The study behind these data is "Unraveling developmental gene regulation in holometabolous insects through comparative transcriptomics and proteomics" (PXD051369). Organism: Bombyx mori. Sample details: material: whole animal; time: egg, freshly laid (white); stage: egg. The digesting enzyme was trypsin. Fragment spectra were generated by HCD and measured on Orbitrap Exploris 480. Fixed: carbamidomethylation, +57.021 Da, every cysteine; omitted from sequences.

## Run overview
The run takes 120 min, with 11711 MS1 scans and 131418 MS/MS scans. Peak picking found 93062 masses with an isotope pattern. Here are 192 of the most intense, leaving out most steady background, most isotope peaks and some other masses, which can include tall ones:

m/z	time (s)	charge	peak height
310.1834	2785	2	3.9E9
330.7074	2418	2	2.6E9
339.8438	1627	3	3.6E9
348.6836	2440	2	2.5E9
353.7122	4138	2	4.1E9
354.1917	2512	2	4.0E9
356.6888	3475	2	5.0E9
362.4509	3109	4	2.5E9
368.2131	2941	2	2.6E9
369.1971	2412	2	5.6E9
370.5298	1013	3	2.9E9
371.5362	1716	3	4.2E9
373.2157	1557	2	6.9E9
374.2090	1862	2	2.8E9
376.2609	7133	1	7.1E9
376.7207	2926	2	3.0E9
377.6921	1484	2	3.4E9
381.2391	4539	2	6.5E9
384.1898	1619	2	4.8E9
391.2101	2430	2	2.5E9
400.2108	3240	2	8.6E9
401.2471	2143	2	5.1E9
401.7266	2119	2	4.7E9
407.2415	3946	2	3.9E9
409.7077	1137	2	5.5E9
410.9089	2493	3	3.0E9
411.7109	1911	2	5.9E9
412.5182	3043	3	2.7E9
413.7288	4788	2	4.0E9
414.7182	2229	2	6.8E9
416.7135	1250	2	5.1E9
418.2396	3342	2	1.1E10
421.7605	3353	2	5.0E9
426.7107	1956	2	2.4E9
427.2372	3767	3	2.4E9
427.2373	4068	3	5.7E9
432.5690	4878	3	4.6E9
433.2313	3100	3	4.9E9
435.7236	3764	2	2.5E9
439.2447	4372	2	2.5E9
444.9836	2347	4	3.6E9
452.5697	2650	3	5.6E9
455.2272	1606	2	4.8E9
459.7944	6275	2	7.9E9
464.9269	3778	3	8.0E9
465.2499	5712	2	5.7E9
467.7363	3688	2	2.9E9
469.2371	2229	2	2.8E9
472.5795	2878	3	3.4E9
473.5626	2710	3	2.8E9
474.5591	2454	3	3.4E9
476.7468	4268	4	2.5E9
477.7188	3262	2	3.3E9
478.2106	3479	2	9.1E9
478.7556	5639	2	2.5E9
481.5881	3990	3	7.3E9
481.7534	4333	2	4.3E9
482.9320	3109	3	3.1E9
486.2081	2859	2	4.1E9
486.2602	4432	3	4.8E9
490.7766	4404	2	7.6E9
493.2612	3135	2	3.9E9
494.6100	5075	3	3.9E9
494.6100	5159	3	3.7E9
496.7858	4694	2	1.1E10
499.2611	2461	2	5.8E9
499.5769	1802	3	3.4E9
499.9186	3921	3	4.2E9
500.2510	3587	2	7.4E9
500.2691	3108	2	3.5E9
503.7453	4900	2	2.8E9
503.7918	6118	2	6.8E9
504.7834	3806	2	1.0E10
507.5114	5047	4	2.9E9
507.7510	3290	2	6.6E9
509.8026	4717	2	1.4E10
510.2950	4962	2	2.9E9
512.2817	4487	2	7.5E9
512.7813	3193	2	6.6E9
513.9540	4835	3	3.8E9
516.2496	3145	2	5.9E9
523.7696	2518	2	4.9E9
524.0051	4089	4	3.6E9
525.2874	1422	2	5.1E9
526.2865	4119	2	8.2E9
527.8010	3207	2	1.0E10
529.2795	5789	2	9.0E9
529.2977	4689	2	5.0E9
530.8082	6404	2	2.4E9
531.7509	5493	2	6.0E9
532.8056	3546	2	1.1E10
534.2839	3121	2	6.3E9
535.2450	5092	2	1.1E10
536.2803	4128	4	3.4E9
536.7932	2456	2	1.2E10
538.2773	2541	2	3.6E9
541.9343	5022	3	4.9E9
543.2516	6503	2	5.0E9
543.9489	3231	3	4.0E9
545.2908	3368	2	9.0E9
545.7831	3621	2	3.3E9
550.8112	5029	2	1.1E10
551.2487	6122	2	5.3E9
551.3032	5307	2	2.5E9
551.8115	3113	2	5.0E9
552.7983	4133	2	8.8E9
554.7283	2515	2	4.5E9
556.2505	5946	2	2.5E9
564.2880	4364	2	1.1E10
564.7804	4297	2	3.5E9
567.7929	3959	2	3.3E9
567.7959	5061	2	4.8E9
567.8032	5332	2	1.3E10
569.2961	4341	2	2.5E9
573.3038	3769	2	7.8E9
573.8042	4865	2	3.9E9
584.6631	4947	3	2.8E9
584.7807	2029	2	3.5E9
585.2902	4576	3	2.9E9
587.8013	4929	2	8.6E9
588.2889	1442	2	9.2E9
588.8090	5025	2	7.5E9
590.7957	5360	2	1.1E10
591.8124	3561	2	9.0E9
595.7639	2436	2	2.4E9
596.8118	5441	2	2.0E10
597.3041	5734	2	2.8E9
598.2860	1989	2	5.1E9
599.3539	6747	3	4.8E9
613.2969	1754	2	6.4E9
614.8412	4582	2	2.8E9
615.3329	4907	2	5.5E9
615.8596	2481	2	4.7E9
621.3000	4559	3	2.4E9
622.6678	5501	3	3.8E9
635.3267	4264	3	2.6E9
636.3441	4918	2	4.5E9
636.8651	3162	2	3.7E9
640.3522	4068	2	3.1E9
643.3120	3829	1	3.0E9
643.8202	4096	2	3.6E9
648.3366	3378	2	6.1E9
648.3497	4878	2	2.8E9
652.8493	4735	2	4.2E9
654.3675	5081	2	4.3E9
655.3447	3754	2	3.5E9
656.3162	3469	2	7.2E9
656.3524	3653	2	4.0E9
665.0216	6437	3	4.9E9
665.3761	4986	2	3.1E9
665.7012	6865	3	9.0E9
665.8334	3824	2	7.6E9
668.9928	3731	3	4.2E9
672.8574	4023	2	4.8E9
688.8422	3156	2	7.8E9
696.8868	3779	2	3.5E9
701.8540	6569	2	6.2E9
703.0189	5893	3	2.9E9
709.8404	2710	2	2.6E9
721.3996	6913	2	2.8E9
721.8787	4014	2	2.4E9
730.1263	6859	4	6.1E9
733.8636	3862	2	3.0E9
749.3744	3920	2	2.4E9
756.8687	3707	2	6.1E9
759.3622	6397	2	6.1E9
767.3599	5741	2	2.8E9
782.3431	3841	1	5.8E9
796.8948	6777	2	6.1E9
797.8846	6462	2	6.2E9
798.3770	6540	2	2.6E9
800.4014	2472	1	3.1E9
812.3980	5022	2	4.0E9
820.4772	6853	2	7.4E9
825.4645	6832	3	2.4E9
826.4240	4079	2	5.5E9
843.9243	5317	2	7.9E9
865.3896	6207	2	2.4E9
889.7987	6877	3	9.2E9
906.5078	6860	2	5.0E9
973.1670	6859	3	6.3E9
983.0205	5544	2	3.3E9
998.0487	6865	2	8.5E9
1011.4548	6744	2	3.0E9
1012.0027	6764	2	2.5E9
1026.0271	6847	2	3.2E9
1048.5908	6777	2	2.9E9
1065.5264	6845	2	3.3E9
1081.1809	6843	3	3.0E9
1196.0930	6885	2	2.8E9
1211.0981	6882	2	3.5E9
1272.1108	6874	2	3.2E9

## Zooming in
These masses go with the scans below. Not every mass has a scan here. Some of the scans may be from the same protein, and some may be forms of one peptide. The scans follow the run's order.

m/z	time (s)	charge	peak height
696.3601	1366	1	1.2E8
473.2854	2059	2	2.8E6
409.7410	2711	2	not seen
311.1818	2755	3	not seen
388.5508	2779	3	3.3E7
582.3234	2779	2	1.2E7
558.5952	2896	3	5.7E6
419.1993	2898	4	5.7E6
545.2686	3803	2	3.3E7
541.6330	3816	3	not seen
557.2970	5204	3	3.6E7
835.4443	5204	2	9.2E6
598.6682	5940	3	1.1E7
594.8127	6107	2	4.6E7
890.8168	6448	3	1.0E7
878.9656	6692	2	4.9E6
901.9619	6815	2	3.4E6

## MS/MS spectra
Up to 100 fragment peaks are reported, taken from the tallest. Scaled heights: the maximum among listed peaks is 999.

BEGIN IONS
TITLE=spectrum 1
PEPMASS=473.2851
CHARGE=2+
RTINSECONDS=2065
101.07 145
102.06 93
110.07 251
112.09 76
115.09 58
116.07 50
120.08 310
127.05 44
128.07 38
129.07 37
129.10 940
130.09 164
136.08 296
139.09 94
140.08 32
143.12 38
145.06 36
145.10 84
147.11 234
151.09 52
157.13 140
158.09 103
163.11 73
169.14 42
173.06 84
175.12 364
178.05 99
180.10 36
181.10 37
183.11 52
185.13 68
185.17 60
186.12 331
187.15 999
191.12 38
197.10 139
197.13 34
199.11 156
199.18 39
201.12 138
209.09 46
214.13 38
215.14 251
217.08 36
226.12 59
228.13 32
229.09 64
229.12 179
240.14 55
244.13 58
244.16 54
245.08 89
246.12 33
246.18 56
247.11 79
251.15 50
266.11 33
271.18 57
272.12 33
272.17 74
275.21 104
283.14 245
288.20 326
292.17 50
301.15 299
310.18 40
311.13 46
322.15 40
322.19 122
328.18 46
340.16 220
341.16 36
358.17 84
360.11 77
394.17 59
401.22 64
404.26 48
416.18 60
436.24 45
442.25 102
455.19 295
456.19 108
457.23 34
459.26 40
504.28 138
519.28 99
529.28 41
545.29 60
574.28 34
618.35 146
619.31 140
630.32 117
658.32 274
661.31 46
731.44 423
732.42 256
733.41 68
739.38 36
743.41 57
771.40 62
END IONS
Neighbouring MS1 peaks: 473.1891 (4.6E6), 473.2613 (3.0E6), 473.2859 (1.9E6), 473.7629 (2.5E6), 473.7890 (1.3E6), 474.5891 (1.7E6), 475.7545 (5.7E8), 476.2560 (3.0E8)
Peak assignments:
mz,ion
102.06,imm(E)
129.10,y1-H2O
130.09,y1-NH3
147.11,y1
187.15,a2
197.13,b2-H2O
215.14,b2
275.21,y2
404.26,y3
519.28,y4
618.35,y5
731.44,y6
Leading candidate: TILVDEKK (prob. 0.99)
From: Obg-like ATPase 1 (732871, Q1HQC4)

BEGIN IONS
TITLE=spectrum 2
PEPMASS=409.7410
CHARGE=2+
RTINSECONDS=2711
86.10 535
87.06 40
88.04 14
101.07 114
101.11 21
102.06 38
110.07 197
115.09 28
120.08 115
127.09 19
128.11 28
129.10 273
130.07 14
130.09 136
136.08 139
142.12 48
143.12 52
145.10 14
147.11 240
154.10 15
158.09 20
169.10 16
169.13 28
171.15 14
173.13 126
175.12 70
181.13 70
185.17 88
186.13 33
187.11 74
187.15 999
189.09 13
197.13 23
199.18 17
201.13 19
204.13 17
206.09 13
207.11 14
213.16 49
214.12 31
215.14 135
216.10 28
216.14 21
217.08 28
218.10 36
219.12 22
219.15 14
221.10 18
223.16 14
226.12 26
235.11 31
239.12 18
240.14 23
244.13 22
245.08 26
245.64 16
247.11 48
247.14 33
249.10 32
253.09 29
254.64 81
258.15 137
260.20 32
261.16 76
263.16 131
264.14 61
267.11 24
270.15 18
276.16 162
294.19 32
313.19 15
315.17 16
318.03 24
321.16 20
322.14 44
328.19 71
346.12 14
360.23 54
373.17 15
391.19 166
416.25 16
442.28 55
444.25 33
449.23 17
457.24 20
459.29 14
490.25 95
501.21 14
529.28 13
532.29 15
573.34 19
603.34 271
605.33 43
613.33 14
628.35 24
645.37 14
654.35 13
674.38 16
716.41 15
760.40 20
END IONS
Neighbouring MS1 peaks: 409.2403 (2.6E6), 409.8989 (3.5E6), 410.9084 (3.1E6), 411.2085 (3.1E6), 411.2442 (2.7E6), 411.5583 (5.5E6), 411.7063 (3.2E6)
Peak assignments:
mz,ion
86.10,imm(L/I)
88.04,imm(D)
101.11,imm(K)
102.06,imm(E)
129.10,y1-H2O
130.09,y1-NH3
147.11,y1
185.17,LV-CO internal
187.15,a2
197.13,b2-H2O
213.16,LV internal
215.14,b2
258.15,y2-H2O
276.16,y2
328.19,LVD internal
373.17,y3-H2O
391.19,y3
490.25,y4
603.34,y5
Leading candidate: TILVDEK isolated at M+1 (prob. 0.99)
From: Obg-like ATPase 1 (732871, Q1HQC4)

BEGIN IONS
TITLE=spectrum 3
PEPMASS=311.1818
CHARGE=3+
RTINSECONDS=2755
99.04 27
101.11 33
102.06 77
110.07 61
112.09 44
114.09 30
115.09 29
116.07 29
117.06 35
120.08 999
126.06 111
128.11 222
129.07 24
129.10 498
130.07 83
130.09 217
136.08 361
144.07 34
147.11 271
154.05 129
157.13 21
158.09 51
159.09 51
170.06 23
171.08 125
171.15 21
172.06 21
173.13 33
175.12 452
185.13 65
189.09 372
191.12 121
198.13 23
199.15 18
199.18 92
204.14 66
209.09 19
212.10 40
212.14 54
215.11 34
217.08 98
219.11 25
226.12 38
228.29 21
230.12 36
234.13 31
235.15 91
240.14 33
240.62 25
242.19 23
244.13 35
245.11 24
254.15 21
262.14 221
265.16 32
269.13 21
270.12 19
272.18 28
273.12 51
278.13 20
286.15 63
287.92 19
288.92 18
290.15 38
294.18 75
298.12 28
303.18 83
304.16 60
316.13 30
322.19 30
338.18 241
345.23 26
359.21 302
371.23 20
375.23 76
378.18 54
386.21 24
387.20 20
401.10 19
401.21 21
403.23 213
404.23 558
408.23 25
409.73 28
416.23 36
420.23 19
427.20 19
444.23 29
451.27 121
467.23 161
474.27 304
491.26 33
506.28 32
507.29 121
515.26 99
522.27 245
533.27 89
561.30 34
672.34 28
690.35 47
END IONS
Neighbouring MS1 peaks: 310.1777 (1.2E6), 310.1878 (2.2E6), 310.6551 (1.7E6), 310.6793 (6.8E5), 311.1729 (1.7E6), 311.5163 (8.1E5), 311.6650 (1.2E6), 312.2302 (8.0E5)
Peak assignments:
mz,ion
101.11,imm(K)
102.06,imm(E)
129.10,y1-H2O
130.09,y1-NH3
147.11,y1
159.09,imm(W)
242.19,b2
244.13,y2-H2O
245.11,y2-NH3
262.14,y2
371.23,b3
375.23,y3
401.21,y6-NH3^2+
409.73,y6^2+
561.30,y4
672.34,y5-H2O
690.35,y5
Leading candidate: LKEWIDK (prob. 0.90)
From: Obg-like ATPase 1 (732871, Q1HQC4)

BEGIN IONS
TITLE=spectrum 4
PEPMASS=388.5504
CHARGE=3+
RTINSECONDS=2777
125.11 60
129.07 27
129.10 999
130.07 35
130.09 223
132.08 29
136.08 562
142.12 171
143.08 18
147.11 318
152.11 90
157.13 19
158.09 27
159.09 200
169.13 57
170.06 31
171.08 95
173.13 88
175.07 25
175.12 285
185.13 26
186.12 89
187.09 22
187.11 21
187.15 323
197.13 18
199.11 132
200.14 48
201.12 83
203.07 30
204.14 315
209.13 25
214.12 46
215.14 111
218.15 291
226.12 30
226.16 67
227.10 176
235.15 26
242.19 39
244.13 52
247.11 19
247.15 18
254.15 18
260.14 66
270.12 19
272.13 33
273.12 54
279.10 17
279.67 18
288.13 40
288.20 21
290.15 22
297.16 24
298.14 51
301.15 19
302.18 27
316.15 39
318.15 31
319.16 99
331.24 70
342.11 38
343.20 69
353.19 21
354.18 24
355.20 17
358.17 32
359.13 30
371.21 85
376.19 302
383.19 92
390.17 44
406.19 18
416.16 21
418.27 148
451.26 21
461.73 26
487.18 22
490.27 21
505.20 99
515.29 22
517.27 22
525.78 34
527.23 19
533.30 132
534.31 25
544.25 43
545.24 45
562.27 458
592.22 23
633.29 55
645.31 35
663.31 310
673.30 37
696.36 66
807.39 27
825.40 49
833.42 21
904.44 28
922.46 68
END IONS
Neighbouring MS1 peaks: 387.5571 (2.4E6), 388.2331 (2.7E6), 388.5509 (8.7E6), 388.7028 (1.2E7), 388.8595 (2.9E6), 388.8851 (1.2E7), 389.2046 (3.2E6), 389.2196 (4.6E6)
Peak assignments:
mz,ion
129.10,y1-H2O
130.09,y1-NH3
136.08,imm(Y)
147.11,y1
200.14,y2-H2O
201.12,y2-NH3
218.15,y2
242.19,b2
298.14,DSL-H2O internal
316.15,DSL internal
331.24,y3
355.20,KPE internal
418.27,y4
451.26,b4-NH3
461.73,y8^2+
505.20,PEYD internal
515.29,y5-H2O
517.27,y9-NH3^2+
525.78,y9^2+
533.30,y5
696.36,y6
807.39,y7-H2O
825.40,y7
833.42,b7
904.44,y8-H2O
922.46,y8
Leading candidate: LKPEYDSLAK (prob. 0.99)
From: Obg-like ATPase 1 (732871, Q1HQC4)

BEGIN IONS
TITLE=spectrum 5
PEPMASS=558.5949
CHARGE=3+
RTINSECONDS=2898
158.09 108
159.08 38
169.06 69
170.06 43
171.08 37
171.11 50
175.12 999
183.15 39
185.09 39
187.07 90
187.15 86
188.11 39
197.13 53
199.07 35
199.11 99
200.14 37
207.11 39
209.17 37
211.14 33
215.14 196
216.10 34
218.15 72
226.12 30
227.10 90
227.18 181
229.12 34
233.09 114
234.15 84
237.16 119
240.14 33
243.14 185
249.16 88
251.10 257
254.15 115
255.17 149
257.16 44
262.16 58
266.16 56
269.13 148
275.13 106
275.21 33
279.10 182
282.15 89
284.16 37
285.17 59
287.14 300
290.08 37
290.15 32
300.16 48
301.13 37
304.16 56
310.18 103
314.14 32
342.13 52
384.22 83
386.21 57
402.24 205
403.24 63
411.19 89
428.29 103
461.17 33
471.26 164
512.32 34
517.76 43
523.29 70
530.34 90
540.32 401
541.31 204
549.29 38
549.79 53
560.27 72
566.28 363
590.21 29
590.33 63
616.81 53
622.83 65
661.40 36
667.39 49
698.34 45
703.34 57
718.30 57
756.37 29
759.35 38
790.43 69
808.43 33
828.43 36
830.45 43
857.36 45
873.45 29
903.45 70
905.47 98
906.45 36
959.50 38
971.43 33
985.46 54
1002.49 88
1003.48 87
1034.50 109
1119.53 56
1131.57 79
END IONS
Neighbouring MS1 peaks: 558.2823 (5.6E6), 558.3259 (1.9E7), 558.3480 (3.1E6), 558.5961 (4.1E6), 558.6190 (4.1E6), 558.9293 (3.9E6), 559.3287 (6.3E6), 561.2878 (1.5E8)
Peak assignments:
mz,ion
234.15,y2
251.10,a2
279.10,b2
402.24,y4
512.32,y5-H2O
530.34,y5
560.27,y9^2+
616.81,y10^2+
667.39,y6
698.34,y11^2+
830.45,y7
959.50,y8
1119.53,y9
Leading candidate: YDYLCEYHKPASK (prob. 0.90)
From: Obg-like ATPase 1 (732871, Q1HQC4)

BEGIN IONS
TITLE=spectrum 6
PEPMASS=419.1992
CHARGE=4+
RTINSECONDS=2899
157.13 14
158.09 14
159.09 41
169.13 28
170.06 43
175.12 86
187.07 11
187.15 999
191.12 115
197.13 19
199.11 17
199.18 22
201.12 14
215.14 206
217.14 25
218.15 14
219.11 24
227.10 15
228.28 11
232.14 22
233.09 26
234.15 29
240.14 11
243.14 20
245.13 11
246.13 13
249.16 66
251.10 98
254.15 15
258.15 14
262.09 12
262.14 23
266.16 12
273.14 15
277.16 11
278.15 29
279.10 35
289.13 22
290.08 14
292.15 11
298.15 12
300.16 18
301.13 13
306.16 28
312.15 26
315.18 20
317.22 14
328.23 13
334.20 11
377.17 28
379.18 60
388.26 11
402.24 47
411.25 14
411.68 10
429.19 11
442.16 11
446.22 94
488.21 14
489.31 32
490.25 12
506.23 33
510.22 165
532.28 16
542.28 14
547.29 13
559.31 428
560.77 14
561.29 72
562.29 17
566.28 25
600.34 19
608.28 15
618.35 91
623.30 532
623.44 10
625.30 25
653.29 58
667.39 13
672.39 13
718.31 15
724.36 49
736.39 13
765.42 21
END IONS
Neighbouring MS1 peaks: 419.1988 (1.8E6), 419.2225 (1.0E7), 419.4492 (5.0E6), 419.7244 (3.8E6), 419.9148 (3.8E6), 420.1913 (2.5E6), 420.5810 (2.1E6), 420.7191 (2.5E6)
Same neutral mass as scan 5, in a different charge state and at about the same time. The peaks in common include scan 5's b2, y2, y4 and y6.
Peak assignments:
mz,ion
234.15,y2
251.10,a2
279.10,b2
334.20,y6^2+
402.24,y4
442.16,b3
667.39,y6
Leading candidate: YDYLCEYHKPASK (prob. 0.90)
From: Obg-like ATPase 1 (732871, Q1HQC4)

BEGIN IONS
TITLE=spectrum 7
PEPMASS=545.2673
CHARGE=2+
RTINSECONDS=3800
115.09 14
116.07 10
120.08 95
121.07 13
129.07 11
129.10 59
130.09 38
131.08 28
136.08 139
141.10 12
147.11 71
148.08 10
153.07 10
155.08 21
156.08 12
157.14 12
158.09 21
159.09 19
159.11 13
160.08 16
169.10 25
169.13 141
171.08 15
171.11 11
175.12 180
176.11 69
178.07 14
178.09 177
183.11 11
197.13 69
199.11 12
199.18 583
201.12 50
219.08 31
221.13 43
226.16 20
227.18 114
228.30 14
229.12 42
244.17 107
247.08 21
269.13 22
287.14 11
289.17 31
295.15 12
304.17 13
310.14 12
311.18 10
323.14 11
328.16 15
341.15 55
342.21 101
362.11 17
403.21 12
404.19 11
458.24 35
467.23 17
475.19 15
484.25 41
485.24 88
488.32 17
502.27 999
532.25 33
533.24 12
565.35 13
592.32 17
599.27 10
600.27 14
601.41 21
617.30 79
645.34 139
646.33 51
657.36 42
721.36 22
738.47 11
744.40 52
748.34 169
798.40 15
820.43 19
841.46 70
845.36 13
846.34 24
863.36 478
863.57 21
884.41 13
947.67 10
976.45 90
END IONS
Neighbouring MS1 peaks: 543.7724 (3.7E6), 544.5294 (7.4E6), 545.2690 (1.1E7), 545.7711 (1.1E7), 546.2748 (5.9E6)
Peak assignments:
mz,ion
158.09,y1-NH3
171.11,PT-CO internal
175.12,y1
199.11,PT internal
199.18,a2
201.12,LD-CO internal
219.08,DM-CO internal
227.18,b2
229.12,LD internal
247.08,DM internal
287.14,y2-NH3
304.17,y2
342.21,b3
475.19,LDMD internal
484.25,y4-H2O
485.24,y4-NH3
502.27,y4
600.27,y5-NH3
617.30,y5
748.34,y6
845.36,y7-H2O
846.34,y7-NH3
863.36,y7
976.45,y8
Leading candidate: LLDMDPTER (prob. 0.99)
From: Obg-like ATPase 1 (732871, Q1HQC4)

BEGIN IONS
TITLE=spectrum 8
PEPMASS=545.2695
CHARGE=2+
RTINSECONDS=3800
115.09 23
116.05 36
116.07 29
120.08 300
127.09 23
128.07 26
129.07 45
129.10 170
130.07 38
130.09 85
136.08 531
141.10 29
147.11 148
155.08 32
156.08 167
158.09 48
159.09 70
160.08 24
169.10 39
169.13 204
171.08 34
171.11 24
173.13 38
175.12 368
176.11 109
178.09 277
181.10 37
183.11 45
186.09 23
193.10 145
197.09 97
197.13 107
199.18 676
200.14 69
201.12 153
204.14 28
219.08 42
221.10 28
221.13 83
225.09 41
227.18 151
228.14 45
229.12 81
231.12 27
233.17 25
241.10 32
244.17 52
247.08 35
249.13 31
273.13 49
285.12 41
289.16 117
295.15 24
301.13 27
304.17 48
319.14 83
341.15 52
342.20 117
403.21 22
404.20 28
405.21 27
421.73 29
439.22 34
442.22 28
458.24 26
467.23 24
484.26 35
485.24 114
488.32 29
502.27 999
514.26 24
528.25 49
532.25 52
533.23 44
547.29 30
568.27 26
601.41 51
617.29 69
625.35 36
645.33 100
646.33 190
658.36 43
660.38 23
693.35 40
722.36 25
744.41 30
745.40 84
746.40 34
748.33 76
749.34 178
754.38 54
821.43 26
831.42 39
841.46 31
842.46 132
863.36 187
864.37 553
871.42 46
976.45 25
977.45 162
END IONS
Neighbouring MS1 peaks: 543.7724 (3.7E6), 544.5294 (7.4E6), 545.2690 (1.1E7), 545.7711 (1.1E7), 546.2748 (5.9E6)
The same precursor as scan 7 and at about the same time. The peaks in common include scan 7's b3, y1, y2, y4, y5, y6, y7 and y8.
Peak assignments:
mz,ion
158.09,y1-NH3
175.12,y1
199.18,a2
227.18,b2
304.17,y2
342.20,b3
484.26,y4-H2O
485.24,y4-NH3
502.27,y4
617.29,y5
748.33,y6
863.36,y7
976.45,y8
Leading candidate: LLDMDPTER (prob. 0.99)
From: Obg-like ATPase 1 (732871, Q1HQC4)

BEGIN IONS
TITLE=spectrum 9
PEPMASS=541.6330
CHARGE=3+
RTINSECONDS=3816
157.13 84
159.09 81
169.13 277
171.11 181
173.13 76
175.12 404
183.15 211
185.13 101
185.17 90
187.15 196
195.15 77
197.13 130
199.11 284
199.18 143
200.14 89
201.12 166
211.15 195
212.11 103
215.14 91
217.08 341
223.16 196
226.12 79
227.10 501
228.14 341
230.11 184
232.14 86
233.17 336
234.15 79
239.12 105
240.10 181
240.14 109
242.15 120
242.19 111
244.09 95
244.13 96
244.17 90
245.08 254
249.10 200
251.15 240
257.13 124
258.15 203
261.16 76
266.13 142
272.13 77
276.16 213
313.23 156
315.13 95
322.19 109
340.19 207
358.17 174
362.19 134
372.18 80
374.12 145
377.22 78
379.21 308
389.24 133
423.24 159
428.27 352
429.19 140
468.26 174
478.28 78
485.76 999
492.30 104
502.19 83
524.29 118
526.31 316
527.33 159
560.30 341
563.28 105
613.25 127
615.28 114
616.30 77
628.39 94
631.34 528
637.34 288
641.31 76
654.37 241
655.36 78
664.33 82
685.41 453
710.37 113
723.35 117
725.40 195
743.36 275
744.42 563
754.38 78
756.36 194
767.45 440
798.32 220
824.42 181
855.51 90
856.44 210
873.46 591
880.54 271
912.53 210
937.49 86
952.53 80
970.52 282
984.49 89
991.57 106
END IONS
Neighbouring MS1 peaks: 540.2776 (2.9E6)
Peak assignments:
mz,ion
242.19,b2
258.15,y2-H2O
276.16,y2
340.19,b3-NH3
372.18,b6^2+
389.24,y3
468.26,b4-H2O
526.31,y4
637.34,y5-NH3
654.37,y5
743.36,b6
767.45,y6
856.44,b7
880.54,y7
991.57,y8-NH3
Leading candidate: LKDEEQLLQHIEK (prob. 0.99)
From: Obg-like ATPase 1 (732871, Q1HQC4)

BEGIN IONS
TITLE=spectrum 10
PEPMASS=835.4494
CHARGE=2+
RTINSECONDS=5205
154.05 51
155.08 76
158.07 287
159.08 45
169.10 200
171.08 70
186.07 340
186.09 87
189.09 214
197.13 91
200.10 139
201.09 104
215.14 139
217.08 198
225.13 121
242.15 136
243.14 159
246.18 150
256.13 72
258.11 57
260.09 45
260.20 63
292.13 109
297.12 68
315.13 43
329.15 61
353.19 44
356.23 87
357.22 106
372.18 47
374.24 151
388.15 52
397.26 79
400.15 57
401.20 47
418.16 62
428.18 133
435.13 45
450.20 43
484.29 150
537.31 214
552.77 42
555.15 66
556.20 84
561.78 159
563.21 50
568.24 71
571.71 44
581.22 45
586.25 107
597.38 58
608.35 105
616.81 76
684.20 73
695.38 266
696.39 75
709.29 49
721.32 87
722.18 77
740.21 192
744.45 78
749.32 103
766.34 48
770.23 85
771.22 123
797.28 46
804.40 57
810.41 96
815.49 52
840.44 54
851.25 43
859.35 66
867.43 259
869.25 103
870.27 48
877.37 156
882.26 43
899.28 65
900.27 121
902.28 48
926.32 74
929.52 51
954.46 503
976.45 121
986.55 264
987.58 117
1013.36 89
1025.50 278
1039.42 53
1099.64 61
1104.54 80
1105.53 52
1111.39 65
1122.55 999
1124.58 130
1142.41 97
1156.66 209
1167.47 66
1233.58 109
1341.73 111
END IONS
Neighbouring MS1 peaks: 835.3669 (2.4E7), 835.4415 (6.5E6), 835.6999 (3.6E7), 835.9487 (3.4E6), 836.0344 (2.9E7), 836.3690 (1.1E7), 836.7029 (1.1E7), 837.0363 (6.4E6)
Peak assignments:
mz,ion
200.10,b3
260.20,y2
329.15,b4
397.26,y3
484.29,y4
597.38,y5
744.45,y6
815.49,y7
929.52,y8
986.55,y9
1099.64,y10
1156.66,y11
1341.73,y13
Leading candidate: GAAEGQGLGNAFLSHIK (prob. 0.90)
From: Obg-like ATPase 1 (732871, Q1HQC4)

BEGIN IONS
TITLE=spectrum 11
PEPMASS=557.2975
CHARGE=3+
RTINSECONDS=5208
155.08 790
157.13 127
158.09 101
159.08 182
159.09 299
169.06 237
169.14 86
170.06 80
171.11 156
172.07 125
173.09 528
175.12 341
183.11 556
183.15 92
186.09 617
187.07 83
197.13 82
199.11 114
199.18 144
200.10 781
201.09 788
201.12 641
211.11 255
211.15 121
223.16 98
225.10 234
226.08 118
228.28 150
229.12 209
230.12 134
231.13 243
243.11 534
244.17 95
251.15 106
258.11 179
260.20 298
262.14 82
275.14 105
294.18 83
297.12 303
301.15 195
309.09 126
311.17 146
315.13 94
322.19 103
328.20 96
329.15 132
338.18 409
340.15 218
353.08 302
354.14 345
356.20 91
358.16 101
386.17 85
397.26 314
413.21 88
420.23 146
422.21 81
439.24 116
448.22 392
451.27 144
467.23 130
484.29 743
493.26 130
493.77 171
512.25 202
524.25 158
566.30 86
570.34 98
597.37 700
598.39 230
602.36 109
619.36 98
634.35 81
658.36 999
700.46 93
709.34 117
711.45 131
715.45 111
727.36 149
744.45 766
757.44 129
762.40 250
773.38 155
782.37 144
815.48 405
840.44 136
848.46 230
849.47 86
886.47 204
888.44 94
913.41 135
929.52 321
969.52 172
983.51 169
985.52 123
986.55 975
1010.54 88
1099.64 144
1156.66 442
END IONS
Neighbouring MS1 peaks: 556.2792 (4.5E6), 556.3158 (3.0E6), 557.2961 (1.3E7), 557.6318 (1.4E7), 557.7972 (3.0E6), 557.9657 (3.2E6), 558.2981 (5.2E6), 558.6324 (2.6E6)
Same neutral mass as scan 10, in a different charge state and at about the same time. Shared peaks include scan 10's y4, y5, y6, y7, y8, y9, y10 and y11.
Peak assignments:
mz,ion
200.10,b3
243.11,GQG internal
258.11,AEG internal
260.20,y2
297.12,EGQ-H2O internal
301.15,a4
315.13,EGQ internal
329.15,b4
338.18,LSH internal
356.20,GQGL internal
386.17,b5
397.26,y3
451.27,LSHI internal
484.29,y4
493.77,y9^2+
597.37,y5
634.35,y12-NH3^2+
744.45,y6
762.40,b16^2+
815.48,y7
929.52,y8
969.52,y9-NH3
986.55,y9
1099.64,y10
1156.66,y11
Leading candidate: GAAEGQGLGNAFLSHIK (prob. 0.99)
From: Obg-like ATPase 1 (732871, Q1HQC4)
Another precursor seems to contribute: EVEVPIWDK (2+, m/z 557.80): b2 229.12, y2 262.14, b3 358.16, y3 448.22, y5 658.36, y7 886.47

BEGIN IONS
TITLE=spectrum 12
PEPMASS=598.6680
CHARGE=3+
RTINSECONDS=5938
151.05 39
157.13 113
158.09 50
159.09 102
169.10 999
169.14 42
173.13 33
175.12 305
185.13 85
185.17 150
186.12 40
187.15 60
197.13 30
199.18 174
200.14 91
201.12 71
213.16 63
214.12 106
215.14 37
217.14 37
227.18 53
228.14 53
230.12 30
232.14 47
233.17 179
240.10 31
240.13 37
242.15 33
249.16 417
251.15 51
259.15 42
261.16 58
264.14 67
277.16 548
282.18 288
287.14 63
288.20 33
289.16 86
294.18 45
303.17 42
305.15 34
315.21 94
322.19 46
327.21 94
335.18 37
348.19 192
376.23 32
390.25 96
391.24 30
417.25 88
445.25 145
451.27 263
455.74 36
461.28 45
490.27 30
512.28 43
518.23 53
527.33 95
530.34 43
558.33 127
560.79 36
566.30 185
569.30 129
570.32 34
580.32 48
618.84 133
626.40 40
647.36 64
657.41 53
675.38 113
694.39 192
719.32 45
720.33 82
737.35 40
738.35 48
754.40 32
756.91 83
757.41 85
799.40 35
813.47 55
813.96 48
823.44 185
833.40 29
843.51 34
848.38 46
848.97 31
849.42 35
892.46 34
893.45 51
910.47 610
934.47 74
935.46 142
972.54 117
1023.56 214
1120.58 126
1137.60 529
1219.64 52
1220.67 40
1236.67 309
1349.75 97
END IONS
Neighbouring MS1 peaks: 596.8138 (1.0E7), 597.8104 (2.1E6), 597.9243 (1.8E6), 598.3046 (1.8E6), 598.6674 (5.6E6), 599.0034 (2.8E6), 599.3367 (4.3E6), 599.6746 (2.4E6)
Peak assignments:
mz,ion
157.13,AL-CO internal
158.09,y1-NH3
169.10,b2
173.13,LS-CO internal
175.12,y1
185.13,AL internal
185.17,LV-CO internal
186.12,VN-CO internal
200.14,NL-CO internal
201.12,LS internal
213.16,LV internal
214.12,VN internal
228.14,NL internal
249.16,LY-CO internal
277.16,LY internal
282.18,b3
288.20,y2
327.21,LVN internal
348.19,ALY internal
376.23,YLV internal
417.25,a4
445.25,b4
451.27,y3
455.74,y7^2+
461.28,ALYL internal
490.27,YLVN internal
512.28,y8^2+
530.34,a5
558.33,b5
560.79,y9-NH3^2+
566.30,y4
569.30,y9^2+
618.84,y10^2+
657.41,b6
675.38,y11^2+
694.39,y5
756.91,y12^2+
757.41,y12^2+ 13C
823.44,y6
848.97,y14^2+
892.46,y7-H2O
893.45,y7-NH3
910.47,y7
1023.56,y8
1120.58,y9-NH3
1137.60,y9
1219.64,y10-NH3
1236.67,y10
1349.75,y11
Leading candidate: PALYLVNLSEKDYIR (prob. 0.99)
From: Obg-like ATPase 1 (732871, Q1HQC4)

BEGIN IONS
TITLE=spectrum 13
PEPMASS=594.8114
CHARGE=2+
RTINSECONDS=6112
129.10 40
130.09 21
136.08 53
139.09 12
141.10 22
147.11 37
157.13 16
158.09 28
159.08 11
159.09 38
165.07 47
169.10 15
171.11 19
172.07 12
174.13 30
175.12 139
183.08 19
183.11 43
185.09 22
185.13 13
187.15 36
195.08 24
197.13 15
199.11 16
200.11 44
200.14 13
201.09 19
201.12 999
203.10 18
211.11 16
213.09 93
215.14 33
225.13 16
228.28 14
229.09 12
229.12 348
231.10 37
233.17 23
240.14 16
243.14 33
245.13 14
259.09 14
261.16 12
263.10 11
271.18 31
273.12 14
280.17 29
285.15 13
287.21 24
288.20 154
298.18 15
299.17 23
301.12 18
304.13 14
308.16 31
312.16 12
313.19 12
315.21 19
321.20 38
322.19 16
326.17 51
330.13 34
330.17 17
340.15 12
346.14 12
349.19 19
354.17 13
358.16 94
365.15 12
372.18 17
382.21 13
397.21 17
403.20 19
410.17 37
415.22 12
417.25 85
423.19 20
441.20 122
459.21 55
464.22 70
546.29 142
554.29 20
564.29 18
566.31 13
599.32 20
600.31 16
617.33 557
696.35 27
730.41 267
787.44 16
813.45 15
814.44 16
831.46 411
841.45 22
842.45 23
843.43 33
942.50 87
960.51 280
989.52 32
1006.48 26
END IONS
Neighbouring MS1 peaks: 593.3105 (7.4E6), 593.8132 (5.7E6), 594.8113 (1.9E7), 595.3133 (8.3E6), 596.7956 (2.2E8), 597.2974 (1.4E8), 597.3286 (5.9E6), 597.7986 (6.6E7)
Peak assignments:
mz,ion
157.13,IA-CO internal
158.09,y1-NH3
175.12,y1
183.08,AE-H2O internal
185.13,IA internal
187.15,TI-CO internal
197.13,TI-H2O internal
201.09,AE internal
201.12,a2
203.10,ET-CO internal
211.11,b2-H2O
213.09,ET-H2O internal
215.14,TI internal
225.13,LE-H2O internal
229.12,b2
231.10,ET internal
243.14,LE internal
259.09,EE internal
271.18,y2-NH3
288.20,y2
330.13,AEE internal
340.15,b3-H2O
358.16,b3
372.18,EEL internal
415.22,ETIA internal
417.25,y3
441.20,b4-H2O
459.21,b4
546.29,y4
554.29,b5-H2O
599.32,y5-H2O
600.31,y5-NH3
617.33,y5
730.41,y6
813.45,y7-H2O
831.46,y7
942.50,y8-H2O
960.51,y8
Leading candidate: DLETIAEELR (prob. 0.99)
From: Obg-like ATPase 1 (732871, Q1HQC4)

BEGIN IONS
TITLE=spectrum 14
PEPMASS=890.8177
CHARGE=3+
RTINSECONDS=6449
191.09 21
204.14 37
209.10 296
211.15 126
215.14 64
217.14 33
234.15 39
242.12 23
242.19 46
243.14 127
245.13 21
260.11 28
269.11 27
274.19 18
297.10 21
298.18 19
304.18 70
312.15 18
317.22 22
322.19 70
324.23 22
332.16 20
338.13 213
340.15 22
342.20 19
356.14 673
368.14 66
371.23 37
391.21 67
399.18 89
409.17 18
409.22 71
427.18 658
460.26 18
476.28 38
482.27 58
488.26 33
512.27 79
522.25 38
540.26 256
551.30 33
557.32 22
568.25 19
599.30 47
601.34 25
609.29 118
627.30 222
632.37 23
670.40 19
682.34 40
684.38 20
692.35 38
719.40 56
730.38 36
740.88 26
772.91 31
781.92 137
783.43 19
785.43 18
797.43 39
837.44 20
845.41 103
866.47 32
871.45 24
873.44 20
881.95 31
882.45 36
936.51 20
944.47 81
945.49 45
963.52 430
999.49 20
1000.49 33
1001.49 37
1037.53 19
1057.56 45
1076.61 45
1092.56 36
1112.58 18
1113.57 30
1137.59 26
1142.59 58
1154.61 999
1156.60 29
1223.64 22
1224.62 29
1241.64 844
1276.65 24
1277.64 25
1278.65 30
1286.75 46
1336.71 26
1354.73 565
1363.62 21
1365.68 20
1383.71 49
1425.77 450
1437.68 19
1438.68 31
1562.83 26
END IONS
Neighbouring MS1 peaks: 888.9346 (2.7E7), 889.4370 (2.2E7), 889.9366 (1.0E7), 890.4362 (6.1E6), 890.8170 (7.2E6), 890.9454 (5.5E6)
Peak assignments:
mz,ion
234.15,y2
242.19,b2
371.23,b3
476.28,y4
482.27,y9^2+
557.32,b4
632.37,y6
670.40,b5
692.35,b12^2+
719.40,y7
740.88,b13^2+
785.43,b6
797.43,b14^2+
866.47,y8
963.52,y9
1076.61,y10
1142.59,b9
1278.65,b11-H2O
1286.75,y12
1365.68,b12-H2O
1383.71,b12
Leading candidate: LKEWIDKNDPGSPLIPFSGVLESK isolated at M+1 (prob. 0.90)
From: Obg-like ATPase 1 (732871, Q1HQC4)

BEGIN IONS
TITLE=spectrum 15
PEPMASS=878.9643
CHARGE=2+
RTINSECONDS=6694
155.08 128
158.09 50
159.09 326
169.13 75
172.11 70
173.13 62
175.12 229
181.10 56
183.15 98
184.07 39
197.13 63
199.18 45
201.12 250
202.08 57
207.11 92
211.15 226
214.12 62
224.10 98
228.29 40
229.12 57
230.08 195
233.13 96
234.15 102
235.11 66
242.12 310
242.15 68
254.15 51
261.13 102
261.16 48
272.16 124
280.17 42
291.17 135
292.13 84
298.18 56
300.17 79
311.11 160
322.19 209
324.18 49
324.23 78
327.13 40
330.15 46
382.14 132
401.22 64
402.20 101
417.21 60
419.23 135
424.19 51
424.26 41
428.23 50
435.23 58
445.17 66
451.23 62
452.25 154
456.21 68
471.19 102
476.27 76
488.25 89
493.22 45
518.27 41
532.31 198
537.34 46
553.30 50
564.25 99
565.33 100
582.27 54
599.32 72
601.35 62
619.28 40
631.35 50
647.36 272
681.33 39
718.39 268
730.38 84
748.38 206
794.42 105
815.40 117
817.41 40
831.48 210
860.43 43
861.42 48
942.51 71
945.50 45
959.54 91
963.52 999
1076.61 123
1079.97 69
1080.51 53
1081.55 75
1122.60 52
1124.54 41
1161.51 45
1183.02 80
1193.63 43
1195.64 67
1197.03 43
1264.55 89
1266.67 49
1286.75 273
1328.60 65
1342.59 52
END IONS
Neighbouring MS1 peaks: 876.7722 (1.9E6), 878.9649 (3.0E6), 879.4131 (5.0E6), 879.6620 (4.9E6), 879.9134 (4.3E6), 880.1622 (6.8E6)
Peak assignments:
mz,ion
202.08,a2
224.10,PGS-H2O internal
230.08,b2
234.15,y2
242.12,PGS internal
280.17,SPL-H2O internal
292.13,FSG internal
298.18,SPL internal
324.23,PLI internal
327.13,b3
452.25,PGSPL internal
471.19,b5
476.27,y4
488.25,PFSGV internal
681.33,b7
794.42,b8
945.50,y9-H2O
963.52,y9
1076.61,y10
1286.75,y12
Leading candidate: NDPGSPLIPFSGVLESK (prob. 0.90)
From: Obg-like ATPase 1 (732871, Q1HQC4)

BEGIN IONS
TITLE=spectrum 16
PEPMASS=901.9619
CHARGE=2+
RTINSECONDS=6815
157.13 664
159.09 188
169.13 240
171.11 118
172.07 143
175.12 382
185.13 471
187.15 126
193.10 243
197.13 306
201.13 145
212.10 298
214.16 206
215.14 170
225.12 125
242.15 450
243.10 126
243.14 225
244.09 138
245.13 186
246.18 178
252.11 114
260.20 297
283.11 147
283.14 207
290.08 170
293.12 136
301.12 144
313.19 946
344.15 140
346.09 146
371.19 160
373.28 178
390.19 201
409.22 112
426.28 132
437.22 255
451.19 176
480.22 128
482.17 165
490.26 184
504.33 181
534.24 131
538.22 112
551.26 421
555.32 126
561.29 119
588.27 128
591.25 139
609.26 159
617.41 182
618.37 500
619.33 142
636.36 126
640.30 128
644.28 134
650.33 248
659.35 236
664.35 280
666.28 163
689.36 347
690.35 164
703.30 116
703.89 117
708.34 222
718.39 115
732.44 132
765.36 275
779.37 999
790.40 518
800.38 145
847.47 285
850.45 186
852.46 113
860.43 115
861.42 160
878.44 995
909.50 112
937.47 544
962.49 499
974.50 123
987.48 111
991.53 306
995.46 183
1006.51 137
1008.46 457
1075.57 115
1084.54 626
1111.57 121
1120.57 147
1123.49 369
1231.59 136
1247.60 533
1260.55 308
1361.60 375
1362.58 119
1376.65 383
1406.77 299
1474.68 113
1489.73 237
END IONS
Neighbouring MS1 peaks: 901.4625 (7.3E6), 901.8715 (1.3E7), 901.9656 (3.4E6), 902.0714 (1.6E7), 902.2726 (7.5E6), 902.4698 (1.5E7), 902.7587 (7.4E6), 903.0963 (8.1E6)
Peak assignments:
mz,ion
157.13,a2
185.13,b2
244.09,GAD internal
246.18,y2
313.19,b3
344.15,DEV internal
371.19,QLE internal
490.26,y4
555.32,b5
561.29,y5
689.36,y7
790.40,y8
937.47,y9
1084.54,y10
1247.60,y11
1376.65,y12
1489.73,y13
Leading candidate: ALQLEYFFTAGADEVK isolated at M+1 (prob. 0.99)
From: Obg-like ATPase 1 (732871, Q1HQC4)

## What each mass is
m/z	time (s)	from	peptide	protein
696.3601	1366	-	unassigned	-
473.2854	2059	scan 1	TILVDEKK	Obg-like ATPase 1 (Q1HQC4)
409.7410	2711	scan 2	TILVDEK isolated at M+1	Obg-like ATPase 1 (Q1HQC4)
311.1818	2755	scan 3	LKEWIDK	Obg-like ATPase 1 (Q1HQC4)
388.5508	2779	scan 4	LKPEYDSLAK	Obg-like ATPase 1 (Q1HQC4)
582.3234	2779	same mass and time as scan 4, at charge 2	LKPEYDSLAK	Obg-like ATPase 1 (Q1HQC4)
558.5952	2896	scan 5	YDYLCEYHKPASK	Obg-like ATPase 1 (Q1HQC4)
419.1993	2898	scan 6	YDYLCEYHKPASK	Obg-like ATPase 1 (Q1HQC4)
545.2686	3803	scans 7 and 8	LLDMDPTER	Obg-like ATPase 1 (Q1HQC4)
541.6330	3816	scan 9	LKDEEQLLQHIEK	Obg-like ATPase 1 (Q1HQC4)
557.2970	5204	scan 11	GAAEGQGLGNAFLSHIK	Obg-like ATPase 1 (Q1HQC4)
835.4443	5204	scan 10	GAAEGQGLGNAFLSHIK	Obg-like ATPase 1 (Q1HQC4)
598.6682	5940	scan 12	PALYLVNLSEKDYIR	Obg-like ATPase 1 (Q1HQC4)
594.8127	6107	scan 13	DLETIAEELR	Obg-like ATPase 1 (Q1HQC4)
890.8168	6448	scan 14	LKEWIDKNDPGSPLIPFSGVLESK isolated at M+1	Obg-like ATPase 1 (Q1HQC4)
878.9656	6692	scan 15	NDPGSPLIPFSGVLESK	Obg-like ATPase 1 (Q1HQC4)
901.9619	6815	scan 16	ALQLEYFFTAGADEVK isolated at M+1	Obg-like ATPase 1 (Q1HQC4)

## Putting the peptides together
- Scans 1, 2, 3, 4, 5, 6, 7, 8, 9, 10, 11, 12, 13, 14, 15 and 16: 13 peptides of Obg-like ATPase 1 (732871, Q1HQC4). These scans cover residues 70-82, 98-114, 143-165, 178-187, 190-197, 222-236, 245-277 and 300-315 of its 397 residues.